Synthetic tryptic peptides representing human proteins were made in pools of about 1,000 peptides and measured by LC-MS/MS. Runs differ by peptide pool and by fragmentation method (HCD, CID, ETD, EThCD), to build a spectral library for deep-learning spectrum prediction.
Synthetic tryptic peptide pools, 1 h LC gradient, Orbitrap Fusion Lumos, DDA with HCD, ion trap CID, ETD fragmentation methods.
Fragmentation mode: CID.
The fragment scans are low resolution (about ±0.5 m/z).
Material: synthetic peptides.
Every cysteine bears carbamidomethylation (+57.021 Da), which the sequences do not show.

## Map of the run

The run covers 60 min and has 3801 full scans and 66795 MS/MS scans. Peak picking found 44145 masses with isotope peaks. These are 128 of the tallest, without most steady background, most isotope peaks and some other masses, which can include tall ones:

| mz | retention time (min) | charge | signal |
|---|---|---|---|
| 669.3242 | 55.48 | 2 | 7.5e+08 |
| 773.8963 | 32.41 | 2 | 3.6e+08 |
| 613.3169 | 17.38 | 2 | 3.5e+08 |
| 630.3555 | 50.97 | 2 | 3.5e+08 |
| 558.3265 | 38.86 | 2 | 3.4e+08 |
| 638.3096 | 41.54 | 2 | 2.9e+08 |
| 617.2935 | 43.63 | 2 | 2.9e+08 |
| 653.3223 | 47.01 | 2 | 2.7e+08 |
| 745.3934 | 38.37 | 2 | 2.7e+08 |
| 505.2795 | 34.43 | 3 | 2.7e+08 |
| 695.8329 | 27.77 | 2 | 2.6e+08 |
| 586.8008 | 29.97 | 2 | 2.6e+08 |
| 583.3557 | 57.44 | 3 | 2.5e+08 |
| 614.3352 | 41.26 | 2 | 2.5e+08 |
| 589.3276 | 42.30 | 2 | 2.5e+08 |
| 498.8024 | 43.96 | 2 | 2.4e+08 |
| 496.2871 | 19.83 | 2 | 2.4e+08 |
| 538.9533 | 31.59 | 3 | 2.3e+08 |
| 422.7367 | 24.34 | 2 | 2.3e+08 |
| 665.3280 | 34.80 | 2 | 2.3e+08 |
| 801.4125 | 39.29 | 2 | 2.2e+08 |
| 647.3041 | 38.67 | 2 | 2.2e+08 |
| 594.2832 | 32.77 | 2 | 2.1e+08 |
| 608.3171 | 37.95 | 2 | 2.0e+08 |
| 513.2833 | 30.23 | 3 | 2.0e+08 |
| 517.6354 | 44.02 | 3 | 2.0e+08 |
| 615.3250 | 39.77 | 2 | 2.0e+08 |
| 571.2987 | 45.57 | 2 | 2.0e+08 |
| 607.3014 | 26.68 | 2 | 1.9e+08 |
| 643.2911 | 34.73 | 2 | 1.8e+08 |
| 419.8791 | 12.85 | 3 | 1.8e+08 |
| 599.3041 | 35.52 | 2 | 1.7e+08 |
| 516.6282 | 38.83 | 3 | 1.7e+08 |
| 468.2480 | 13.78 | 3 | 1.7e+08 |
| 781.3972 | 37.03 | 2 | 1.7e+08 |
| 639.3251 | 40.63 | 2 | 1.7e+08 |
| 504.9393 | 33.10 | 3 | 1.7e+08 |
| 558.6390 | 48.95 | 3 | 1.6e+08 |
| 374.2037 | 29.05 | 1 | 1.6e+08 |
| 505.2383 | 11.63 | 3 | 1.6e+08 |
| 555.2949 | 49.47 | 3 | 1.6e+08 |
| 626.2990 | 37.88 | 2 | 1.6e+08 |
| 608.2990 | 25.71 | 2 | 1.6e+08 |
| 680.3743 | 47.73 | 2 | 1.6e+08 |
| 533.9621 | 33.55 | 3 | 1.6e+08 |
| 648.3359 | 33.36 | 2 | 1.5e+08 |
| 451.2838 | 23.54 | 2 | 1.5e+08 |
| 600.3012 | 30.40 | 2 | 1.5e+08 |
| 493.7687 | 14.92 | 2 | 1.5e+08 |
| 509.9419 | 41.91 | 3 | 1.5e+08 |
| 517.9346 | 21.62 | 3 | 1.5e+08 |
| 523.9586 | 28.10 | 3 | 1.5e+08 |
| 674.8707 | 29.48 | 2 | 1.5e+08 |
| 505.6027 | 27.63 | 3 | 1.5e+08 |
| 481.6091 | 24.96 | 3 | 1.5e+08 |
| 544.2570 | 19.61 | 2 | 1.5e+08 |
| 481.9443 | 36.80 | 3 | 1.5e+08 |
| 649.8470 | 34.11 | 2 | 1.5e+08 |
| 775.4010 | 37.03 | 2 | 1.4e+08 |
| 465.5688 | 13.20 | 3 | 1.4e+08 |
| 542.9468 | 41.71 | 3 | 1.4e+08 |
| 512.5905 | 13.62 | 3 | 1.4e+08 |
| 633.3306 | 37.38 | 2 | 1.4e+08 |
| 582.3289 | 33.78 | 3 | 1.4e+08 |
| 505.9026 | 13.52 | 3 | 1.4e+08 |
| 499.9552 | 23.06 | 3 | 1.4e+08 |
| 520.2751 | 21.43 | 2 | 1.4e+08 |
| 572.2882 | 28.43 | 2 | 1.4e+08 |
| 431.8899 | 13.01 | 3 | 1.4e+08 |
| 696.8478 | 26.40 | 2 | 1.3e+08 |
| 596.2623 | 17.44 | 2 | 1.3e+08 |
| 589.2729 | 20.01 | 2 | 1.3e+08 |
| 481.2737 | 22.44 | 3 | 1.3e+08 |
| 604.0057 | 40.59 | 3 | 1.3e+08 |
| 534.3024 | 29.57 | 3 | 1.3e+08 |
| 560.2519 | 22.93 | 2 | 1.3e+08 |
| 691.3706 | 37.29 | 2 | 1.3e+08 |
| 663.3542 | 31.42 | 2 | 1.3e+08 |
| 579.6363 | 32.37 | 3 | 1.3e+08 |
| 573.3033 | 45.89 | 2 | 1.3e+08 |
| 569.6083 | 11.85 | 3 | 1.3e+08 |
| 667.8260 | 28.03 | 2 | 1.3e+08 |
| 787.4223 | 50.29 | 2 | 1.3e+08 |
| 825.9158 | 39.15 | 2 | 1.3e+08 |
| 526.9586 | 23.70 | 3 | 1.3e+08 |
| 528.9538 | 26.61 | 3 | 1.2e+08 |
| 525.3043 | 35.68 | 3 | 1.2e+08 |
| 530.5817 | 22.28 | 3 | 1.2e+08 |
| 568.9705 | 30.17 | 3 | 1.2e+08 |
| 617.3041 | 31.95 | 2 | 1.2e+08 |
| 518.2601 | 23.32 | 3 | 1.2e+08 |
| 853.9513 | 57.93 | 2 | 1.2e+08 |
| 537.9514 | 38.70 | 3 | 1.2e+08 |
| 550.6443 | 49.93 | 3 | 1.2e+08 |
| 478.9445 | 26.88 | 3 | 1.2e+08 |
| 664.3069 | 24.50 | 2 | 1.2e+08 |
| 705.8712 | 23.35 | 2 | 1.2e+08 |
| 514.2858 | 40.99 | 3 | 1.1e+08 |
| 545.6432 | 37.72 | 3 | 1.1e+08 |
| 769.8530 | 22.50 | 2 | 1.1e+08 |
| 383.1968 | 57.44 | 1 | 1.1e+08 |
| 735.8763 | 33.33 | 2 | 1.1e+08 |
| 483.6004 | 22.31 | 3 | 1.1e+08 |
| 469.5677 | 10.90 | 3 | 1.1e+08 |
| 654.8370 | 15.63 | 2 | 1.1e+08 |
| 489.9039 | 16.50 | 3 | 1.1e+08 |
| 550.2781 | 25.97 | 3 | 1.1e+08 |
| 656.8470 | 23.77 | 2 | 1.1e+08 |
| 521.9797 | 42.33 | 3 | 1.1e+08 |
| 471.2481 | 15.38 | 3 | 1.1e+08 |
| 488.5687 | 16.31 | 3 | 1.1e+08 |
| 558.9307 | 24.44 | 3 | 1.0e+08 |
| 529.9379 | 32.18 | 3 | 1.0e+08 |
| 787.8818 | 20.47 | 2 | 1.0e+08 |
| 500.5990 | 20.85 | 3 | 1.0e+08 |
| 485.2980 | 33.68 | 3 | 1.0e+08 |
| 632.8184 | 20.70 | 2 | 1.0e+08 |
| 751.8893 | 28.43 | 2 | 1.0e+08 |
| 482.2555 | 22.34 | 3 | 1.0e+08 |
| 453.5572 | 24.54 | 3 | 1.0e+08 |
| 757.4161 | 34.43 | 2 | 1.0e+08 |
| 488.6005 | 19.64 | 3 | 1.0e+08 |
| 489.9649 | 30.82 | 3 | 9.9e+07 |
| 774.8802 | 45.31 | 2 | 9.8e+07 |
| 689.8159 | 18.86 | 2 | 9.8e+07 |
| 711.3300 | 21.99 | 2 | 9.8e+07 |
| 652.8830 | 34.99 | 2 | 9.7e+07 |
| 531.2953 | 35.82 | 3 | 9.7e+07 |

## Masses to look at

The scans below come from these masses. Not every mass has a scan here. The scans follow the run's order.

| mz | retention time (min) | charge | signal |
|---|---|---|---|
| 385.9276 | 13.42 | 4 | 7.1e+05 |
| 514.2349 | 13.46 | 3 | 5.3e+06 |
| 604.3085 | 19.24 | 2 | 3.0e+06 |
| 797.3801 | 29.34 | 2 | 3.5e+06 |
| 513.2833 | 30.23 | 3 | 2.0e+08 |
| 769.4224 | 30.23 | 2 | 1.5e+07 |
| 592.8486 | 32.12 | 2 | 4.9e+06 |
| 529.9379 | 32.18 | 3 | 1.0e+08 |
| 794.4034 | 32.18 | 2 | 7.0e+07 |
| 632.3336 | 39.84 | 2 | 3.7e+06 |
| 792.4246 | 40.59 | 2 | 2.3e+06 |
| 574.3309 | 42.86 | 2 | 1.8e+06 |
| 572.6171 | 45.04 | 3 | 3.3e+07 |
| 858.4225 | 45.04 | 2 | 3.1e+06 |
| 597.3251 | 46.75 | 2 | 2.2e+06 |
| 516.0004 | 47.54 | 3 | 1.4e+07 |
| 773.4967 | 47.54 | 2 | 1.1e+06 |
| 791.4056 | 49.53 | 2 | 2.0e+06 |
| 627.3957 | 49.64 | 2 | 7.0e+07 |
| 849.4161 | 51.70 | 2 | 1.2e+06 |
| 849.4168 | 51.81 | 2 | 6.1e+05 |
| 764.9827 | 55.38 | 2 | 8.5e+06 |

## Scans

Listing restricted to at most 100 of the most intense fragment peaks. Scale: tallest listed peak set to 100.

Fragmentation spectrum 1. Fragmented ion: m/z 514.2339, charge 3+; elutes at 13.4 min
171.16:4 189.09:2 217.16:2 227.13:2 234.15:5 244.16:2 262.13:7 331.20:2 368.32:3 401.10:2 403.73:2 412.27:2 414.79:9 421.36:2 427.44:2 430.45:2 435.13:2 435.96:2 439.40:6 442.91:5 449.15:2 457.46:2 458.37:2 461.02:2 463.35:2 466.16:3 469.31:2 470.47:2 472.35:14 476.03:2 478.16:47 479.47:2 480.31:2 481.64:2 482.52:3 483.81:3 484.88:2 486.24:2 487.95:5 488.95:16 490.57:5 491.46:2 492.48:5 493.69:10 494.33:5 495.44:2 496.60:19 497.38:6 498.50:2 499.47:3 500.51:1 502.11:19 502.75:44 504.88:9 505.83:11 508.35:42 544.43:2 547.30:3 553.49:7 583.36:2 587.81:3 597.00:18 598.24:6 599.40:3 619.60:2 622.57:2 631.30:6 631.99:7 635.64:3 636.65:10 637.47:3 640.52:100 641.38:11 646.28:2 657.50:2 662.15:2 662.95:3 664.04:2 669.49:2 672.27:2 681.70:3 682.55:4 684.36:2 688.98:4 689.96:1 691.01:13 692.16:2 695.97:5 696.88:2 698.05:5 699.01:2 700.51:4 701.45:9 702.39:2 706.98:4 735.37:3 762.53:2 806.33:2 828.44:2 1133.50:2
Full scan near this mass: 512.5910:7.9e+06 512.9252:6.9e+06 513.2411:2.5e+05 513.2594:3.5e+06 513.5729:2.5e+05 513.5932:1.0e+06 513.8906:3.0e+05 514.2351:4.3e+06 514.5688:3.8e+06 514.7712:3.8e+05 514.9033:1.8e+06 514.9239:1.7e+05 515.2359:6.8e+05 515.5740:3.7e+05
Likeliest peptide: CTSSEVAAHYCKK [0.99]
Identified fragments: y7++ = 439.40, y8++ = 488.95, y10++ = 597.00, y11++ = 640.52, y12++ = 691.01, b2 = 262.13, b9++ = 472.35, a2 = 234.15, precursor-H2O+++ = 508.35

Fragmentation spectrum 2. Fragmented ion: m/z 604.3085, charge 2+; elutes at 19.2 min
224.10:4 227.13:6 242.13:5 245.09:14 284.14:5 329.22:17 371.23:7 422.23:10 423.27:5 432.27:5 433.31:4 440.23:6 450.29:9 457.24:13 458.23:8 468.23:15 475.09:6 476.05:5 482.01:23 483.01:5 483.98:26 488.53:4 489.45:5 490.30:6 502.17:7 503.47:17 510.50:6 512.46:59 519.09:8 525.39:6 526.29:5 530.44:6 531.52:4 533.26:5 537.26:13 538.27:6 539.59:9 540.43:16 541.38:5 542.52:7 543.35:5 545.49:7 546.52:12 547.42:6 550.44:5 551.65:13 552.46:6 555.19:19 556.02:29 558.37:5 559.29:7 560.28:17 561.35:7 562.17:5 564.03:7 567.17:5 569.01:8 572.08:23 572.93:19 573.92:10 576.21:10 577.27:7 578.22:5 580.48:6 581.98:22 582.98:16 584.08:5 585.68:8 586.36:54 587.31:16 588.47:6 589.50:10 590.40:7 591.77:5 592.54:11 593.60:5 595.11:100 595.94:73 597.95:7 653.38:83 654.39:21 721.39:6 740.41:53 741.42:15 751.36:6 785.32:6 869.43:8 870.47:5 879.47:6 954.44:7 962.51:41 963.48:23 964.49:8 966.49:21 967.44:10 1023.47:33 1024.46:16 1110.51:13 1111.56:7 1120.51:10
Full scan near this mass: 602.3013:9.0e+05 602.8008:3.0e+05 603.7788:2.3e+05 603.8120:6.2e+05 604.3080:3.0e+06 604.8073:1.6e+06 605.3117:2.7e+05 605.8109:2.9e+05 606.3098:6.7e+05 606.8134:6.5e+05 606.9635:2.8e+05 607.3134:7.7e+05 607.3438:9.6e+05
Likeliest peptide: PSGPESPVQGPR [0.99]
Identified fragments: y3 = 329.22, y4 = 457.24, y6 = 653.38, y7 = 740.41, y8 = 869.43, y9 = 966.49, y9++ = 483.98, y10 = 1023.47, y10++ = 512.46, y11 = 1110.51, y11++ = 556.02, b3 = 242.13, b5 = 468.23, b6 = 555.19, b8 = 751.36, b9 = 879.47, b3-H2O = 224.10, b6-H2O = 537.26, precursor-H2O++ = 595.11, y6 13C = 654.39, y7 13C = 741.42, y8 13C = 870.47, y9 13C = 967.44, y10 13C = 1024.46, y11 13C = 1111.56

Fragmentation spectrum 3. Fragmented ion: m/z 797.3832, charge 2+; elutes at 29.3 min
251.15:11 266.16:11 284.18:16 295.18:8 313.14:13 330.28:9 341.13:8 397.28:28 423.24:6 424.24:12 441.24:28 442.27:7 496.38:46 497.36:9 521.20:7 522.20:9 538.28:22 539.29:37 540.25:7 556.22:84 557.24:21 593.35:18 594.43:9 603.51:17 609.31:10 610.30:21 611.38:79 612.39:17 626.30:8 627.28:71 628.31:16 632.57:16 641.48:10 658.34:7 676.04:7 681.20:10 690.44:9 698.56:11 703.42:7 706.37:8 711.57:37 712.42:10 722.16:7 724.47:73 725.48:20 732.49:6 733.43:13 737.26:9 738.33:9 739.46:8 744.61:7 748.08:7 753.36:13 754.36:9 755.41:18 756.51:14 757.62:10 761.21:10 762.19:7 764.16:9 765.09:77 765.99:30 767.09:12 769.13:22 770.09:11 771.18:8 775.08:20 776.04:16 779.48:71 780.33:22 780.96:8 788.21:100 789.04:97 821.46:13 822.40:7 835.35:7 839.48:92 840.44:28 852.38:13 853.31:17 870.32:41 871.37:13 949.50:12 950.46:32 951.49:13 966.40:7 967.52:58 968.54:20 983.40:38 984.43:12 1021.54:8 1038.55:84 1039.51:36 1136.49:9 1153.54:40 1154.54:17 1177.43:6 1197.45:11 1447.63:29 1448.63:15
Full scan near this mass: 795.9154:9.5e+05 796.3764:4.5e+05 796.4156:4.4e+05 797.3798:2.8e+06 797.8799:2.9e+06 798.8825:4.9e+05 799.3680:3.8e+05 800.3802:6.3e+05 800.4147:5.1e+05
Likeliest peptide: (-17.03)-QSNQDAQDIDVLHK [0.99]
Identified fragments: y2 = 284.18, y3 = 397.28, y4 = 496.38, y5 = 611.38, y6 = 724.47, y7 = 839.48, y8 = 967.52, y9 = 1038.55, y10 = 1153.54, y11++ = 641.48, y12++ = 698.56, b3 = 313.14, b4 = 441.24, b5 = 556.22, b6 = 627.28, b7 = 755.41, b8 = 870.32, b9 = 983.40, b11 = 1197.45, b13 = 1447.63, y2-H2O = 266.16, y5-H2O = 593.35, y6-H2O = 706.37, y7-H2O = 821.46, y8-H2O = 949.50, y9-NH3 = 1021.54, b3-H2O = 295.18, b4-H2O = 423.24, b4-NH3 = 424.24, b5-H2O = 538.28, b5-NH3 = 539.29, b6-H2O = 609.31, b6-NH3 = 610.30, b7-H2O = 737.26, b8-H2O = 852.38, b8-NH3 = 853.31, b9-NH3 = 966.40, precursor-H2O++ = 788.21, b4 13C = 442.27, y4 13C = 497.36, b5-NH3 13C = 540.25, b5 13C = 557.24, y5-H2O 13C = 594.43, y5 13C = 612.39, b6 13C = 628.31, y6 13C = 725.48, y7 13C = 840.44, b8 13C = 871.37, y8 13C = 968.54, b9 13C = 984.43, y9 13C = 1039.51, y10 13C = 1154.54, b13 13C = 1448.63

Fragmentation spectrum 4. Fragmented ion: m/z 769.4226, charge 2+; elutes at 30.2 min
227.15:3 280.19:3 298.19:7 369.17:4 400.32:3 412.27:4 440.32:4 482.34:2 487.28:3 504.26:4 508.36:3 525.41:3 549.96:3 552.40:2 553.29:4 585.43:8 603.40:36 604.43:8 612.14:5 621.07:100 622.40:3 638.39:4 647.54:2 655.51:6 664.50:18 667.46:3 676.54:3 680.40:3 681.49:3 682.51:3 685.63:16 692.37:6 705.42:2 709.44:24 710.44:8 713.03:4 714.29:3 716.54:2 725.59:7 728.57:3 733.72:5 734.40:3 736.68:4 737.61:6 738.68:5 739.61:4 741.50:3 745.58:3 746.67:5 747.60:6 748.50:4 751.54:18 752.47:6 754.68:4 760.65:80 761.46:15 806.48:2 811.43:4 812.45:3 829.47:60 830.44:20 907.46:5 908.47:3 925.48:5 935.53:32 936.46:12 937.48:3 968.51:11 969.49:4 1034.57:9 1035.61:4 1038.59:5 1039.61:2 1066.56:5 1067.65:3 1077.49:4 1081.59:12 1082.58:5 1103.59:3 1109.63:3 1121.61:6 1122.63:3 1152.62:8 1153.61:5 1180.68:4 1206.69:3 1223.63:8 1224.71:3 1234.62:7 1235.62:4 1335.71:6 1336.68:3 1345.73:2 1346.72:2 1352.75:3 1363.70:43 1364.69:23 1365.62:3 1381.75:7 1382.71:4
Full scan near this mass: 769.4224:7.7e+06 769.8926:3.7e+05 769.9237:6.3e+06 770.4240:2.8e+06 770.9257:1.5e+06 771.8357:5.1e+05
Likeliest peptide: APEAALRPEVSLER [0.99]
Identified fragments: y4 = 504.26, y5 = 603.40, y7 = 829.47, y11++ = 621.07, y12++ = 685.63, b3 = 298.19, b4 = 369.17, b5 = 440.32, b6 = 553.29, b7 = 709.44, b8 = 806.48, b9 = 935.53, b10 = 1034.57, b11 = 1121.61, b12 = 1234.62, b13 = 1363.70, y3-NH3 = 400.32, y4-NH3 = 487.28, y7-H2O = 811.43, y8-NH3 = 968.51, y9-NH3 = 1081.59, y10-NH3 = 1152.62, y11-NH3 = 1223.63, y12-NH3 = 1352.75, b3-H2O = 280.19, b7-NH3 = 692.37, b11-H2O = 1103.59, b13-H2O = 1345.73, a5 = 412.27, a6 = 525.41, a12 = 1206.69, a13 = 1335.71, precursor-H2O++ = 760.65, y5 13C = 604.43, b7 13C = 710.44, y7 13C = 830.44, b9 13C = 936.46, y8-NH3 13C = 969.49, b10 13C = 1035.61, y9-NH3 13C = 1082.58, b11 13C = 1122.63, y10-NH3 13C = 1153.61, y11-NH3 13C = 1224.71, b12 13C = 1235.62, b13 13C = 1364.69

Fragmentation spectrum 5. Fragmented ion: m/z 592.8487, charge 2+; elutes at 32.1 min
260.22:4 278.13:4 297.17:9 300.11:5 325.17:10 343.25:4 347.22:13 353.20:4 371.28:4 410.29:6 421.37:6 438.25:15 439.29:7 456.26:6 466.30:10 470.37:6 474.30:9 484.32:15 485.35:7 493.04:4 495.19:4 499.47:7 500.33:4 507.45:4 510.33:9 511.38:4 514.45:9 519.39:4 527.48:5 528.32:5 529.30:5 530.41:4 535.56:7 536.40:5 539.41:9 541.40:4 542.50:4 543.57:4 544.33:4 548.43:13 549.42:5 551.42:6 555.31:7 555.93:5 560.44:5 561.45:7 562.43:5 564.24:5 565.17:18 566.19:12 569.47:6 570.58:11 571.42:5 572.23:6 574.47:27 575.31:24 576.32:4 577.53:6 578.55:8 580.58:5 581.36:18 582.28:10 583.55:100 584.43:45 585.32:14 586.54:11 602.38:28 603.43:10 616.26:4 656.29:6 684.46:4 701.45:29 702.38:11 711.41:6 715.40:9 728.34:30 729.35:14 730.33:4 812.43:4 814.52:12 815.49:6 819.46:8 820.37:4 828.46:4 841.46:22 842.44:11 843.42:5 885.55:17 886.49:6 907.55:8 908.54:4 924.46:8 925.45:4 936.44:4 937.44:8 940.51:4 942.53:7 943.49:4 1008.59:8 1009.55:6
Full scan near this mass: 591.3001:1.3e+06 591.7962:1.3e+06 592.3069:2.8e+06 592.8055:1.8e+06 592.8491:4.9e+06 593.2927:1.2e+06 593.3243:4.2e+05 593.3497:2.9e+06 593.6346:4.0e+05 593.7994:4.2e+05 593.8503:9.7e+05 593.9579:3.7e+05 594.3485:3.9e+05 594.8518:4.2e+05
Likeliest peptide: EAVALVKPVTSA [0.99]
Identified fragments: y3 = 278.13, y5 = 474.30, y6 = 602.38, y7 = 701.45, y8 = 814.52, y9 = 885.55, b3 = 300.11, b4 = 371.28, b5 = 484.32, b7 = 711.41, b9 = 907.55, b10 = 1008.59, y7-NH3 = 684.46, b4-H2O = 353.20, b5-H2O = 466.30, a4 = 343.25, y6 13C = 603.43, y7 13C = 702.38, y8 13C = 815.49, y9 13C = 886.49, b9 13C = 908.54, b10 13C = 1009.55

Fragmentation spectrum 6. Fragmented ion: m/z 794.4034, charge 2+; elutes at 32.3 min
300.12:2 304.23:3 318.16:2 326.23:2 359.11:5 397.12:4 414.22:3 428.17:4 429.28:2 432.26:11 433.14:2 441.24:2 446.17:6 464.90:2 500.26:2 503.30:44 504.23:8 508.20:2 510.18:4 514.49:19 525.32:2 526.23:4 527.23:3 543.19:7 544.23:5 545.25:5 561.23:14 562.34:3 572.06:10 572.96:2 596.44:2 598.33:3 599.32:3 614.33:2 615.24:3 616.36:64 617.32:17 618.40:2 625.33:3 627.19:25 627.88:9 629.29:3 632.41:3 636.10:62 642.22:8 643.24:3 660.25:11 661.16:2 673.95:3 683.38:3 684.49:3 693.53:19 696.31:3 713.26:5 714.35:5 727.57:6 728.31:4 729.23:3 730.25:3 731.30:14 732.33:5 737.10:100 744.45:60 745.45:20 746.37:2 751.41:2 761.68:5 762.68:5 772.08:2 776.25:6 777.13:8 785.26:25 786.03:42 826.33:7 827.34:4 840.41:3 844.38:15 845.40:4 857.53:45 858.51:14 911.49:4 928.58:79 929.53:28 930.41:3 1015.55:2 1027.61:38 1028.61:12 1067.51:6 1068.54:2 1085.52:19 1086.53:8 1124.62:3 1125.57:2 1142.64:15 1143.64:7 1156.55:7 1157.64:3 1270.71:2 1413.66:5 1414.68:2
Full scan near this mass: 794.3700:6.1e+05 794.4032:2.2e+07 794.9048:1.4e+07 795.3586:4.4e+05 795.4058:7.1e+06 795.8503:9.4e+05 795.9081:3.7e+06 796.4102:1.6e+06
Likeliest peptide: DSDQDVALKLAQER [0.99]
Identified fragments: y2 = 304.23, y3 = 432.26, y4 = 503.30, y5 = 616.36, y6 = 744.45, y7 = 857.53, y8 = 928.58, y9 = 1027.61, y9++ = 514.49, y10 = 1142.64, y10++ = 572.06, y11 = 1270.71, y11++ = 636.10, y12++ = 693.53, y13++ = 737.10, b3 = 318.16, b4 = 446.17, b5 = 561.23, b6 = 660.25, b7 = 731.30, b8 = 844.38, b10 = 1085.52, b11 = 1156.55, b13 = 1413.66, y3-H2O = 414.22, y5-H2O = 598.33, y5-NH3 = 599.32, y10-H2O = 1124.62, b3-H2O = 300.12, b4-H2O = 428.17, b5-H2O = 543.19, b6-H2O = 642.22, b7-H2O = 713.26, b8-H2O = 826.33, b10-H2O = 1067.51, precursor-H2O++ = 785.26, y3 13C = 433.14, y4 13C = 504.23, b5 13C = 562.34, y5 13C = 617.32, b6 13C = 661.16, b7 13C = 732.33, y6 13C = 745.45, b8 13C = 845.40, y7 13C = 858.51, y8 13C = 929.53, y9 13C = 1028.61, b10 13C = 1086.53, y10 13C = 1143.64, b11 13C = 1157.64, b13 13C = 1414.68

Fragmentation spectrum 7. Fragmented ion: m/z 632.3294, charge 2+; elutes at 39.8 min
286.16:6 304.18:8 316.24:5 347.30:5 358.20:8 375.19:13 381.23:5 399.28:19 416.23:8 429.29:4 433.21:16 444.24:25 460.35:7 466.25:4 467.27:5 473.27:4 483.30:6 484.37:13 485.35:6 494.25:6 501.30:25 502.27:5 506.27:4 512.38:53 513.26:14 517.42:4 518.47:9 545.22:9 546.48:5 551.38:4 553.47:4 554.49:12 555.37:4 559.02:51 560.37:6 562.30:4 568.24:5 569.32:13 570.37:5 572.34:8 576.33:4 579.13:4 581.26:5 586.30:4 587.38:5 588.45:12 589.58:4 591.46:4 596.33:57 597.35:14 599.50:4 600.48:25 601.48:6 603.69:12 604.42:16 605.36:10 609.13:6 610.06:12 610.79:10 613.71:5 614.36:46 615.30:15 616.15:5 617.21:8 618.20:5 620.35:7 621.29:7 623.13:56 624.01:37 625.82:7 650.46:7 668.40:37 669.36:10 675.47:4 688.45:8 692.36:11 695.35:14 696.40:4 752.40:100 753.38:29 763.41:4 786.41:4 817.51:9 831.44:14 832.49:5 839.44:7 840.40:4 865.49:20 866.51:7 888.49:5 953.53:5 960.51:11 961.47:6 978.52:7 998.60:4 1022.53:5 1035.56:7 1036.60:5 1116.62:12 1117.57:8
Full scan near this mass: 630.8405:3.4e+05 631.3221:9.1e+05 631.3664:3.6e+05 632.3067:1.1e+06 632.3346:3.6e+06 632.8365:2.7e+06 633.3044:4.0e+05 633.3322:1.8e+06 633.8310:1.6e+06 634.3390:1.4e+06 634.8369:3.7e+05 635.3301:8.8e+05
Likeliest peptide: GVELLGVYERE [0.90]
Identified fragments: y2 = 304.18, y3 = 433.21, y4 = 596.33, y5 = 695.35, y6 = 752.40, y7 = 865.49, y8 = 978.52, y9++ = 554.49, b4 = 399.28, b5 = 512.38, b6 = 569.32, b7 = 668.40, b8 = 831.44, b9 = 960.51, b10 = 1116.62, b10++ = 559.02, y3-NH3 = 416.23, b4-H2O = 381.23, b5-H2O = 494.25, b6-H2O = 551.38, b7-H2O = 650.46, a5 = 484.37, precursor-H2O++ = 623.13, b5 13C = 513.26, b6 13C = 570.37, y4 13C = 597.35, b7 13C = 669.36, y5 13C = 696.40, y6 13C = 753.38, b8 13C = 832.49, y7 13C = 866.51, b10 13C = 1117.57

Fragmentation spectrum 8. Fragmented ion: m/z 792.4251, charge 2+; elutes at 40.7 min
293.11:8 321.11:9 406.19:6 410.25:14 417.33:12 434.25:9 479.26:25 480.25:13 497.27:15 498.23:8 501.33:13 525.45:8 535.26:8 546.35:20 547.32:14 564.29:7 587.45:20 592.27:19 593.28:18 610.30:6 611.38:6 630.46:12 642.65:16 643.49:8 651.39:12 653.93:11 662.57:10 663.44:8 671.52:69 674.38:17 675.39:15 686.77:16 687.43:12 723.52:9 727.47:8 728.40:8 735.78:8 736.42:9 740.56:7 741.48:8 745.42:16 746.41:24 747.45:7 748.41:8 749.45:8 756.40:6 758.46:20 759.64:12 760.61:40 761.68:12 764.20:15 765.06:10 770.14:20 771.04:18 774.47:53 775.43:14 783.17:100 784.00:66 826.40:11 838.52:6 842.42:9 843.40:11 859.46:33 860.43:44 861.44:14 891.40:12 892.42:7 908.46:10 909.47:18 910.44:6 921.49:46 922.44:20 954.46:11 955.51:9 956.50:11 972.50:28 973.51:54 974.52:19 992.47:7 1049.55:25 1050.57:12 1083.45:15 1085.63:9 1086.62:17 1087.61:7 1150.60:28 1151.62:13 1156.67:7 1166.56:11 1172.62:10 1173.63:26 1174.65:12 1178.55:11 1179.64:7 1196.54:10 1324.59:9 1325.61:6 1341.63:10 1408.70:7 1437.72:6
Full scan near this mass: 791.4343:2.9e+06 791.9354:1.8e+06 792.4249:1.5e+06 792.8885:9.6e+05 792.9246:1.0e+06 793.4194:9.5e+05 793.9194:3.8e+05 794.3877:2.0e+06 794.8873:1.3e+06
Likeliest peptide: LEYEKYQELQLK [0.90]
Identified fragments: y4 = 501.33, y5 = 630.46, y6 = 758.46, y7 = 921.49, y8 = 1049.55, y8++ = 525.45, y10 = 1341.63, y10++ = 671.52, y11++ = 735.78, b3 = 406.19, b4 = 535.26, b6 = 826.40, b7 = 954.46, b8 = 1083.45, b9 = 1196.54, b10 = 1324.59, b11 = 1437.72, y6-H2O = 740.56, y6-NH3 = 741.48, y9 or b9-H2O = 1178.55, precursor-H2O++ = 783.17, y6 13C = 759.64, y7 13C = 922.44, y8 13C = 1050.57, b10 13C = 1325.61

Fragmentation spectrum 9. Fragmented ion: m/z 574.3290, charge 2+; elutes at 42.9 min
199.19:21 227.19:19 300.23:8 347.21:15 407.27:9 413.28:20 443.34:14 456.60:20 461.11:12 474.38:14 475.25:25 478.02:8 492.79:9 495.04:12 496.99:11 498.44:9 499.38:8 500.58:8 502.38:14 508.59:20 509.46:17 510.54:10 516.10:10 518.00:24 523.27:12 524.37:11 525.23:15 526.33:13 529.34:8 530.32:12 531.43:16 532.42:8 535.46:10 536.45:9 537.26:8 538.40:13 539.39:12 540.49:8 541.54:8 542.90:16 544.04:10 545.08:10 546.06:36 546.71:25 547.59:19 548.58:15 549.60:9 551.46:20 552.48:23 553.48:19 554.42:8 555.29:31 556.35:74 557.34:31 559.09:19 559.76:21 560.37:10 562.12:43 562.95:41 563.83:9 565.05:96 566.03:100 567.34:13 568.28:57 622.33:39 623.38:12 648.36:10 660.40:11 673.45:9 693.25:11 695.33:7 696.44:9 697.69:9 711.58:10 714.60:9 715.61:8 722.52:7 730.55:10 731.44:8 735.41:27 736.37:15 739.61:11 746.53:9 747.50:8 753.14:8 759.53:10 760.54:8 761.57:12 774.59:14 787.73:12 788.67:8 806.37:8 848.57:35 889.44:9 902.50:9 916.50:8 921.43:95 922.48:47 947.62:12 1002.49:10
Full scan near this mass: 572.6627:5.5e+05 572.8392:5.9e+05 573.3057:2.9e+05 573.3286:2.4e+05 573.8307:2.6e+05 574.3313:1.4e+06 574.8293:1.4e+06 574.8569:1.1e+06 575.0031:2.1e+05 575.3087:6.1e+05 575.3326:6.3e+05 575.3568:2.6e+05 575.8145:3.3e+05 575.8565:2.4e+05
Likeliest peptide: LIGEIFNSVR [0.98]
Identified fragments: y4 = 475.25, y5 = 622.33, y6 = 735.41, y8 = 921.43, b2 = 227.19, b4 = 413.28, b6 = 673.45, a2 = 199.19, precursor-H2O++ = 565.05, y5 13C = 623.38, y6 13C = 736.37, y8 13C = 922.48

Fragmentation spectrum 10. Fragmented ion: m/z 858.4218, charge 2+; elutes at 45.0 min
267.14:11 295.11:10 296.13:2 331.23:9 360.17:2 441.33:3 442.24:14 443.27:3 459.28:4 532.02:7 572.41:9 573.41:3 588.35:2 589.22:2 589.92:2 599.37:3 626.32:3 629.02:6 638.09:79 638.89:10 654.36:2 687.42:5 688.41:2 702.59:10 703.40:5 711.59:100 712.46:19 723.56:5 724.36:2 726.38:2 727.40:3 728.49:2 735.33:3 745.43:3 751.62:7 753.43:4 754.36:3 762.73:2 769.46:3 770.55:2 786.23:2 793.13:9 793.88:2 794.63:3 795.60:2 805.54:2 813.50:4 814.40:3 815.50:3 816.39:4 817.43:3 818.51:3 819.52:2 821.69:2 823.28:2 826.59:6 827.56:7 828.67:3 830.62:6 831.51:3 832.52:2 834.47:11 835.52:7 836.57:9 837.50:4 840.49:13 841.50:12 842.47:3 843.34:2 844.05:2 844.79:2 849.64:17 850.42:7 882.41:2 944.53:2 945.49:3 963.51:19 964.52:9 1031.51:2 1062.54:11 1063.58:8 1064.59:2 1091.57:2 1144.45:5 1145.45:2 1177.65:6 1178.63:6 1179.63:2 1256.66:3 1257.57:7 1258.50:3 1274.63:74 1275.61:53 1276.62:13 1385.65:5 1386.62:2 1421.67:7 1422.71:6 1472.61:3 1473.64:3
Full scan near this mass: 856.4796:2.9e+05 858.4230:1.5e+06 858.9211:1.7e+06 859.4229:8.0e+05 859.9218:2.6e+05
Likeliest peptide: MYFPDVEFDIKSPK [0.99]
Identified fragments: y3 = 331.23, y4 = 459.28, y5 = 572.41, y6 = 687.42, y7 = 834.47, y8 = 963.51, y9 = 1062.54, y10 = 1177.65, y11 = 1274.63, y11++ = 638.09, y12 = 1421.67, y12++ = 711.59, y13++ = 793.13, b2 = 295.11, b5 = 654.36, b6 = 753.43, b7 = 882.41, b9 = 1144.45, b10 = 1257.57, b11 = 1385.65, b12 = 1472.61, y4-H2O = 441.33, y7-H2O = 816.39, y8-H2O = 945.49, y11-H2O = 1256.66, y12-H2O++ = 702.59, b6-H2O = 735.33, a2 = 267.14, a5 = 626.32, b3 or y4-NH3 = 442.24, precursor-H2O++ = 849.64, y5 13C = 573.41, y6 13C = 688.41, b6 13C = 754.36, y7 13C = 835.52, y8 13C = 964.52, y9 13C = 1063.58, b9 13C = 1145.45, b10 13C = 1258.50, y11 13C = 1275.61, b11 13C = 1386.62, y12 13C = 1422.71, b12 13C = 1473.64

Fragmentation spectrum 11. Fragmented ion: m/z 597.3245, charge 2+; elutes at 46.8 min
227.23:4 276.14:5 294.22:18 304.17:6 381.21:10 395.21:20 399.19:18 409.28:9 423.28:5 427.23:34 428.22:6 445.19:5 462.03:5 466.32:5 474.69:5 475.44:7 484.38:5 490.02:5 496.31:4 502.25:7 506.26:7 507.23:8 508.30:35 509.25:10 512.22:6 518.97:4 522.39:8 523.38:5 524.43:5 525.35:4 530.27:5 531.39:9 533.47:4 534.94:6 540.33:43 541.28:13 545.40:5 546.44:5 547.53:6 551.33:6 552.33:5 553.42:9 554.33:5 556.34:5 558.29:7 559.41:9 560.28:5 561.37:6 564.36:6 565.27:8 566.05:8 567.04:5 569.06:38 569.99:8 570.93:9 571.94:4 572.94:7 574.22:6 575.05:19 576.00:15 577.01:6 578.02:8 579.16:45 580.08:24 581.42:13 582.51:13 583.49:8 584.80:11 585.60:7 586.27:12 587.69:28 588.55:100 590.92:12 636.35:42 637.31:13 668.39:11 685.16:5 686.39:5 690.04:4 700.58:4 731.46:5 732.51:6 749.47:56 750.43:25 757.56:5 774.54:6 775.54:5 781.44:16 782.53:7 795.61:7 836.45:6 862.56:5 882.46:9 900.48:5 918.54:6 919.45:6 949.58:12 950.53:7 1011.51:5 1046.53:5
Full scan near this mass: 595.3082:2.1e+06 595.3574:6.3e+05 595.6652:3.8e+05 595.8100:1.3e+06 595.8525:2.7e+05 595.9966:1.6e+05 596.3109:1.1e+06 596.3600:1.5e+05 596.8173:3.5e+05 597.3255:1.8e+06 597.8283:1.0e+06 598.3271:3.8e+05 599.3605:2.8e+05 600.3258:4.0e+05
Likeliest peptide: EDSILQLTFK [0.99]
Identified fragments: y2 = 294.22, y3 = 395.21, y4 = 508.30, y5 = 636.35, y6 = 749.47, y7 = 862.56, y8 = 949.58, b4 = 445.19, b5 = 558.29, b6 = 686.39, b8 = 900.48, y2-H2O = 276.14, y6-H2O = 731.46, b4-H2O = 427.23, b5-H2O = 540.33, b6-H2O = 668.39, b7-H2O = 781.44, b8-H2O = 882.46, a3 = 304.17, precursor-H2O++ = 588.55, b4-H2O 13C = 428.22, y4 13C = 509.25, b5-H2O 13C = 541.28, y5 13C = 637.31, y6 13C = 750.43, b7-H2O 13C = 782.53, y8 13C = 950.53

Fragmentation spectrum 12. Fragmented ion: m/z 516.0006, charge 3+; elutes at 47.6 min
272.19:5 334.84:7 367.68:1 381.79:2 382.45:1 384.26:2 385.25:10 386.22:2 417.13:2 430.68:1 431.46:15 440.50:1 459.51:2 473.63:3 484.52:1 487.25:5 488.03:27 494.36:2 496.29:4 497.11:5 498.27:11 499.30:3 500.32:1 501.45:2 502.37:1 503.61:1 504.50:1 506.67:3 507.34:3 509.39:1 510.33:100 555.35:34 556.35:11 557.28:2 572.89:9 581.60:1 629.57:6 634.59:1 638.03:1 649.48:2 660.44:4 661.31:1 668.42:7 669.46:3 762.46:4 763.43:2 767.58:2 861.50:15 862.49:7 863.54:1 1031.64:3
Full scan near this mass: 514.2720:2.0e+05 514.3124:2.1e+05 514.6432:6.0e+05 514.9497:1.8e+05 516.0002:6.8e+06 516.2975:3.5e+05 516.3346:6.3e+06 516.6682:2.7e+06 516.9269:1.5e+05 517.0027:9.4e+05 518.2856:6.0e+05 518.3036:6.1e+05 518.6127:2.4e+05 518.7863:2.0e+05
Likeliest peptide: QPQAKIIVLGLLPR [0.99]
Identified fragments: y2 = 272.19, y3 = 385.25, y4 = 498.27, y5 = 555.35, y6 = 668.42, y6++ = 334.84, b9++ = 496.29, b7-NH3 = 762.46, b8-NH3 = 861.50, b10-NH3 = 1031.64, precursor-H2O+++ = 510.33, y3 13C = 386.22, y4 13C = 499.30, y5 13C = 556.35, y6 13C = 669.46, b7-NH3 13C = 763.43, b8-NH3 13C = 862.49

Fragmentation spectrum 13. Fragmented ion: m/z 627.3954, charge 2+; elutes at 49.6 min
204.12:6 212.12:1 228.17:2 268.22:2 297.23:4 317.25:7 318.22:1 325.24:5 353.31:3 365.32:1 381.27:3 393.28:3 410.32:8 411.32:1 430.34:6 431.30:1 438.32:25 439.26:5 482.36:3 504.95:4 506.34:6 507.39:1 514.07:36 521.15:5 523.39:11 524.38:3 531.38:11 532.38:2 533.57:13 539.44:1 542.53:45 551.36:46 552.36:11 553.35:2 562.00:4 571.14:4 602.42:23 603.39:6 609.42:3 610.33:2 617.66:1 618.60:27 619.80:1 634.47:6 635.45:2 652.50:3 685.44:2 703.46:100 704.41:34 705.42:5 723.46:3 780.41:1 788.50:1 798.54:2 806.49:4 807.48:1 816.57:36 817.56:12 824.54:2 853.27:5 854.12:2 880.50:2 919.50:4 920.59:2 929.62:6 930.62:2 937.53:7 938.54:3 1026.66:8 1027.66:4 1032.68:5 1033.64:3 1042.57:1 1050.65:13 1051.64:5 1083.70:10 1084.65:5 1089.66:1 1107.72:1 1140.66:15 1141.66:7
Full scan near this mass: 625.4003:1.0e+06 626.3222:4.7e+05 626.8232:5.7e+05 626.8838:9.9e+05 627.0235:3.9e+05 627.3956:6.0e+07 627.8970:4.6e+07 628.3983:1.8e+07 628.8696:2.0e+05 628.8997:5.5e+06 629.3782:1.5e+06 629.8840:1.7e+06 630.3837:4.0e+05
Likeliest peptide: IGGPLLTATLLGK [0.99]
Identified fragments: y2 = 204.12, y3 = 317.25, y4 = 430.34, y5 = 531.38, y6 = 602.42, y7 = 703.46, y8 = 816.57, y9 = 929.62, y10 = 1026.66, y10++ = 514.07, y11 = 1083.70, y11++ = 542.53, y12 = 1140.66, b4 = 325.24, b5 = 438.32, b6 = 551.36, b7 = 652.50, b8 = 723.46, b9 = 824.54, b10 = 937.53, b11 = 1050.65, b12 = 1107.72, y11-H2O++ = 533.57, b7-H2O = 634.47, b9-H2O = 806.49, b10-H2O = 919.50, b11-H2O = 1032.68, a4 = 297.23, a5 = 410.32, a6 = 523.39, precursor-H2O++ = 618.60, y4 13C = 431.30, b5 13C = 439.26, y5 13C = 532.38, b6 13C = 552.36, y6 13C = 603.39, b7-H2O 13C = 635.45, y7 13C = 704.41, b9-H2O 13C = 807.48, y8 13C = 817.56, b10-H2O 13C = 920.59, y9 13C = 930.62, b10 13C = 938.54, y10 13C = 1027.66, b11-H2O 13C = 1033.64, b11 13C = 1051.64, y11 13C = 1084.65, y12 13C = 1141.66

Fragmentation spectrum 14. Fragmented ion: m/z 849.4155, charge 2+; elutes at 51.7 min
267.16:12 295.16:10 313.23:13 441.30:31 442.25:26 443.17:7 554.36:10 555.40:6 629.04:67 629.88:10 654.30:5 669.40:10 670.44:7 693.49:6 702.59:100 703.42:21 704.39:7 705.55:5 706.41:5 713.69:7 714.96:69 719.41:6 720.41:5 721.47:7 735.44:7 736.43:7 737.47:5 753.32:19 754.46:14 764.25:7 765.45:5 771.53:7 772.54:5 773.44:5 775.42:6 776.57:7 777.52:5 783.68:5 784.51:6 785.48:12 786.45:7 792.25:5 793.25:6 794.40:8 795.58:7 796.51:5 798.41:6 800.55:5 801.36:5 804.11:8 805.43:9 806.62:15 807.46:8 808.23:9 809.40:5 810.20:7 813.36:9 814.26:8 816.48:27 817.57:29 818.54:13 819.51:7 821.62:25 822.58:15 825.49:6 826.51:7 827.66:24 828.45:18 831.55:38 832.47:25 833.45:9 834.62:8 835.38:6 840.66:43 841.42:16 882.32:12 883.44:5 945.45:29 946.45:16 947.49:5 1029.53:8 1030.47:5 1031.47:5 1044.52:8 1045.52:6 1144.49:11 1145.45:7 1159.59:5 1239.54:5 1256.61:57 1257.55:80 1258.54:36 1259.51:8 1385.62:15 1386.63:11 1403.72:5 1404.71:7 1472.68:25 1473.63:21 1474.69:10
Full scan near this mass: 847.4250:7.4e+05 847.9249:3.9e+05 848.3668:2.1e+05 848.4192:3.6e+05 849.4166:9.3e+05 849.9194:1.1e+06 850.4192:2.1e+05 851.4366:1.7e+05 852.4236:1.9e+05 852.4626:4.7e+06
Likeliest peptide: unassigned

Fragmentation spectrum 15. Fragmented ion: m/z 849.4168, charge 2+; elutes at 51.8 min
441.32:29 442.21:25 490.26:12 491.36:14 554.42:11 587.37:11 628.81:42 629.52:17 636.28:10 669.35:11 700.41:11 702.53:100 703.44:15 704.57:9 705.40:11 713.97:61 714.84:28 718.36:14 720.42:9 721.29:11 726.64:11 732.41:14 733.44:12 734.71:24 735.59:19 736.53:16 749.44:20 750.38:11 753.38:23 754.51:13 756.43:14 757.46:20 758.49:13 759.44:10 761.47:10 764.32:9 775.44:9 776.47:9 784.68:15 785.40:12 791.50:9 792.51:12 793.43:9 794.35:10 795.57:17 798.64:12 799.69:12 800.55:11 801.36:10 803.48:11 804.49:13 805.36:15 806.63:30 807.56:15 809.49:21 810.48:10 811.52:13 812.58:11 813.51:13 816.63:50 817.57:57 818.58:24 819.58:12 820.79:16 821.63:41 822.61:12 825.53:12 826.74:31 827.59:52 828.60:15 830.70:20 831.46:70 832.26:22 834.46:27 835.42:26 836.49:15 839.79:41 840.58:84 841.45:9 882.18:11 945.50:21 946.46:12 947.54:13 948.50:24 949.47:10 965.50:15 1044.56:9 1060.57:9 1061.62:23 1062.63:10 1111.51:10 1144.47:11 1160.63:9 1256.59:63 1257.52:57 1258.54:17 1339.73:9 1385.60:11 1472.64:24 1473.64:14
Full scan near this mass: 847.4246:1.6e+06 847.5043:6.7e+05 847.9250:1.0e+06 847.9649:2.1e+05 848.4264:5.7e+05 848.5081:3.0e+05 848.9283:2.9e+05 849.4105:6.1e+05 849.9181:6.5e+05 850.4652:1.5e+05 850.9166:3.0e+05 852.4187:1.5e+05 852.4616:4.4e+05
Likeliest peptide: unassigned

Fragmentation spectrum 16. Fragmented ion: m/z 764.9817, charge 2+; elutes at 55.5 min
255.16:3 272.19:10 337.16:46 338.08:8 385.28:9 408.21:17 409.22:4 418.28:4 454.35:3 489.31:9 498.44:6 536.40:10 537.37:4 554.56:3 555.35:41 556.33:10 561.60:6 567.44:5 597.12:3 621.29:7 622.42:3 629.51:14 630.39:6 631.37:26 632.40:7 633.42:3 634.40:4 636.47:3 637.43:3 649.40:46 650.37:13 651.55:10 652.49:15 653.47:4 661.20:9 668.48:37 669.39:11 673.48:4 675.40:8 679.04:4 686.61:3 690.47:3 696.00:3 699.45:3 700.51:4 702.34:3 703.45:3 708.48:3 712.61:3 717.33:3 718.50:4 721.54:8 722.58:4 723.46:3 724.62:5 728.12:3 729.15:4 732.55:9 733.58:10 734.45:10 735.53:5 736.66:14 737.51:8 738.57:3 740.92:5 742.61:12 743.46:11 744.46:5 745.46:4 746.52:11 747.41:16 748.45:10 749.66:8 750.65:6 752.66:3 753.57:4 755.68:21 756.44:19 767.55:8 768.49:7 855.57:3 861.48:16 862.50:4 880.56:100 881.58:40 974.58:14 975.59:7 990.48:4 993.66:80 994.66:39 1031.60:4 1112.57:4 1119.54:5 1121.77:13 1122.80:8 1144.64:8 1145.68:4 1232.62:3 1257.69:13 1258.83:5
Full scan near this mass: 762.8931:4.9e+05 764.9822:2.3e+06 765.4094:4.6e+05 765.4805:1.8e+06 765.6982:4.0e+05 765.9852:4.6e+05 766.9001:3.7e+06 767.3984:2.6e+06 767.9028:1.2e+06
Compared with scan 12, this peptide measures about 17.03 Da lighter. Shared peaks include scan 12's y2, y3, y4, y5 and y6.
Likeliest peptide: (-17.03)-QPQAKIIVLGLLPR [0.99]
Identified fragments: y2 = 272.19, y3 = 385.28, y4 = 498.44, y5 = 555.35, y6 = 668.48, y7 = 767.55, y8 = 880.56, y9 = 993.66, y10 = 1121.77, y12++ = 661.20, b3 = 337.16, b4 = 408.21, b5 = 536.40, b6 = 649.40, b8 = 861.48, b9 = 974.58, b10 = 1031.60, b11 = 1144.64, b12 = 1257.69, b12++ = 629.51, y2-NH3 = 255.16, b6-H2O = 631.37, a6 = 621.29, b4 13C = 409.22, y5 13C = 556.33, y6 13C = 669.39, b8 13C = 862.50, y8 13C = 881.58, b9 13C = 975.59, y9 13C = 994.66, y10 13C = 1122.80, b11 13C = 1145.68, b12 13C = 1258.83

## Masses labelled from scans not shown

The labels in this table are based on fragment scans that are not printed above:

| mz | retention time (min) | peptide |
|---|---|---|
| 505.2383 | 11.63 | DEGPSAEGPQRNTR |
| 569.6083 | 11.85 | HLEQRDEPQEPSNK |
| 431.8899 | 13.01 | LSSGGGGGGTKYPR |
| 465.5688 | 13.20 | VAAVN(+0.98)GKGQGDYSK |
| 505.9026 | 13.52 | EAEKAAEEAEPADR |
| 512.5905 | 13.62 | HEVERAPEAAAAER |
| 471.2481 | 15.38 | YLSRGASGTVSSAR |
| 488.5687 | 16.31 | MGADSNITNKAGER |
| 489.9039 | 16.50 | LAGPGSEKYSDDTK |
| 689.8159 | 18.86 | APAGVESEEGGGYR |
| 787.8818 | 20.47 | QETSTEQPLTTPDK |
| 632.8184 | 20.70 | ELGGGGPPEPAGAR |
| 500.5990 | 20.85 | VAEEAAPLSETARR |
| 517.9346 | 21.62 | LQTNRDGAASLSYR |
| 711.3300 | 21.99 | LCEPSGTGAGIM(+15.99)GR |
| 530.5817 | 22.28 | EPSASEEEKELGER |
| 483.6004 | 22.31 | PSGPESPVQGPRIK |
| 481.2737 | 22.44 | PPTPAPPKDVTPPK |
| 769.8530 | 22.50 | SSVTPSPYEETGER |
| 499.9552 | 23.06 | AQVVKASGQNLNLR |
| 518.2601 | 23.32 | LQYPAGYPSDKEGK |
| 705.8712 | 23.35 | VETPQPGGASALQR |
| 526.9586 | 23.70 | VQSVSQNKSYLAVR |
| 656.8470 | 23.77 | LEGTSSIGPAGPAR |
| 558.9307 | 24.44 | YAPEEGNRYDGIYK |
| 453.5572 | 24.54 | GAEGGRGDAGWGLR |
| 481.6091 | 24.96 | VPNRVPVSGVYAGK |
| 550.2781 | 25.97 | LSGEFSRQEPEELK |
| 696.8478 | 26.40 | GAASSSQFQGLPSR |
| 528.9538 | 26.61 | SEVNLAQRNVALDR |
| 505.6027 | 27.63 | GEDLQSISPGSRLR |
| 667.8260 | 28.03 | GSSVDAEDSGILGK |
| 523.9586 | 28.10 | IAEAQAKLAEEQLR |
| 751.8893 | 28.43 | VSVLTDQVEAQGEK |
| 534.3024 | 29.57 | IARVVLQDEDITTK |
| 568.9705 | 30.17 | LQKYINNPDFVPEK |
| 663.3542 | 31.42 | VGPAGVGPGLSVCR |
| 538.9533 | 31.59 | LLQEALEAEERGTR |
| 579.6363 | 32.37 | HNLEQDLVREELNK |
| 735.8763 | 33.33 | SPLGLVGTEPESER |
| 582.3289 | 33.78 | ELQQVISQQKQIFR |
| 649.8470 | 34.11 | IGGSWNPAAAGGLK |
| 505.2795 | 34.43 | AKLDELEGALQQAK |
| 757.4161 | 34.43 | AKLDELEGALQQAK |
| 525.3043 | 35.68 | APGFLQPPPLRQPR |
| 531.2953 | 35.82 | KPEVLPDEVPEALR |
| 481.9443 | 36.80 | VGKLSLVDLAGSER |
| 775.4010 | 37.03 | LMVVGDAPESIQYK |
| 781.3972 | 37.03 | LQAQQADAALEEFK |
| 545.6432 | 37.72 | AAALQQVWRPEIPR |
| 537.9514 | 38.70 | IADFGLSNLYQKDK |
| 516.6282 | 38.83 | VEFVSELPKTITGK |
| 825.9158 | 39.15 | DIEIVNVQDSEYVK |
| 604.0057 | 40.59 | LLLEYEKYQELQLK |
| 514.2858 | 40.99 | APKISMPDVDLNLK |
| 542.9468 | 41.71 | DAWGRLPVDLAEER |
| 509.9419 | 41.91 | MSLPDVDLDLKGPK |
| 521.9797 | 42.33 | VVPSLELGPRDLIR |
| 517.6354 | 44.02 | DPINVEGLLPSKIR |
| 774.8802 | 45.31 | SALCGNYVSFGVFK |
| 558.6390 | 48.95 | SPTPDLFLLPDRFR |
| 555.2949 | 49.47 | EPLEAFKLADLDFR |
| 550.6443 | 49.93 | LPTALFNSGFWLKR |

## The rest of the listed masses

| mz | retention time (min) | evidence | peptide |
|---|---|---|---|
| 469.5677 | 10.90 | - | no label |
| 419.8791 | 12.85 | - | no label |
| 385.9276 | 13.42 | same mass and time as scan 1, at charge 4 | CTSSEVAAHYCKK |
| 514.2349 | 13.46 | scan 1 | CTSSEVAAHYCKK |
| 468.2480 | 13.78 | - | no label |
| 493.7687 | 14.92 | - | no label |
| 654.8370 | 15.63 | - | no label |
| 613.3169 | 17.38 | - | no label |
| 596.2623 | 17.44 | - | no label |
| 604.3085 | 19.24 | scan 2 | PSGPESPVQGPR |
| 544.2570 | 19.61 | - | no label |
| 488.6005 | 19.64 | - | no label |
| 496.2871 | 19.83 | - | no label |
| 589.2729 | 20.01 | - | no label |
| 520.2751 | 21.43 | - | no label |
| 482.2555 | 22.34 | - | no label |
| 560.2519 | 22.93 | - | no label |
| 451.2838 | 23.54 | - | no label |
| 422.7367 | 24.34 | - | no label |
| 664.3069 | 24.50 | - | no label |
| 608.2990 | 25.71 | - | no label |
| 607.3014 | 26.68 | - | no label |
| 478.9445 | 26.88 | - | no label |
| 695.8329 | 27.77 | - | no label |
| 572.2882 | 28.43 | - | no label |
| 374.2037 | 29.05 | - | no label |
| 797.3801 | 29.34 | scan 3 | (-17.03)-QSNQDAQDIDVLHK |
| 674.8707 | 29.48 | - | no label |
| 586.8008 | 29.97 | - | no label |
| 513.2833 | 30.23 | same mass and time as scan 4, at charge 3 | APEAALRPEVSLER |
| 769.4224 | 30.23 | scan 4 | APEAALRPEVSLER |
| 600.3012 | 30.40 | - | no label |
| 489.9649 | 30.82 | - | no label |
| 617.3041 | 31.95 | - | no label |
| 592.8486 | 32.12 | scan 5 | EAVALVKPVTSA |
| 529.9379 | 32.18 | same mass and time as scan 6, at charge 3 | DSDQDVALKLAQER |
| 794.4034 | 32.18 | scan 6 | DSDQDVALKLAQER |
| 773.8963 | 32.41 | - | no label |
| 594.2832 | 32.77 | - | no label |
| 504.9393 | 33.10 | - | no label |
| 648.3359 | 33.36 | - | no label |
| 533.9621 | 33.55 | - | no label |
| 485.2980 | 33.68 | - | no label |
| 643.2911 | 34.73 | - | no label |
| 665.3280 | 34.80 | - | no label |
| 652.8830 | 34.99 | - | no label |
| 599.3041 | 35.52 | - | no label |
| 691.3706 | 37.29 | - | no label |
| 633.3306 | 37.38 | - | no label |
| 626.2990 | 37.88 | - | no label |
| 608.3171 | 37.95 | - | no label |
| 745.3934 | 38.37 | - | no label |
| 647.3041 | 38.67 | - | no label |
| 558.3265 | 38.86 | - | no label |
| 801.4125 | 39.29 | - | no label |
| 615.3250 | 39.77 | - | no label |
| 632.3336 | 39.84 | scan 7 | GVELLGVYERE |
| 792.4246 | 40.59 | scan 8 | LEYEKYQELQLK |
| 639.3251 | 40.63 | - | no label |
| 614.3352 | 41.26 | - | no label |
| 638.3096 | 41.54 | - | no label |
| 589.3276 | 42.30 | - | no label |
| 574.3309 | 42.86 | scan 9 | LIGEIFNSVR |
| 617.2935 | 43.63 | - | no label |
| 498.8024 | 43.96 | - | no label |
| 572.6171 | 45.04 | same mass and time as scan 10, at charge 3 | MYFPDVEFDIKSPK |
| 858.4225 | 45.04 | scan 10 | MYFPDVEFDIKSPK |
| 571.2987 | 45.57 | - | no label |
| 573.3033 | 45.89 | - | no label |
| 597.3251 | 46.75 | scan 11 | EDSILQLTFK |
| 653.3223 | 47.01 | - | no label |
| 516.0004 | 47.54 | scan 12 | QPQAKIIVLGLLPR |
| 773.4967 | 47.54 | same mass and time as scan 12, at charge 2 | QPQAKIIVLGLLPR |
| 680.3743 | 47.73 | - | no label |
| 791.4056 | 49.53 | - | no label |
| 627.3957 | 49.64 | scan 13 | IGGPLLTATLLGK |
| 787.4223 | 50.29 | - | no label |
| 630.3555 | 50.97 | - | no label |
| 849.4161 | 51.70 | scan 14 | no label |
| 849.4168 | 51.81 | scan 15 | no label |
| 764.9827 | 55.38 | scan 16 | (-17.03)-QPQAKIIVLGLLPR |
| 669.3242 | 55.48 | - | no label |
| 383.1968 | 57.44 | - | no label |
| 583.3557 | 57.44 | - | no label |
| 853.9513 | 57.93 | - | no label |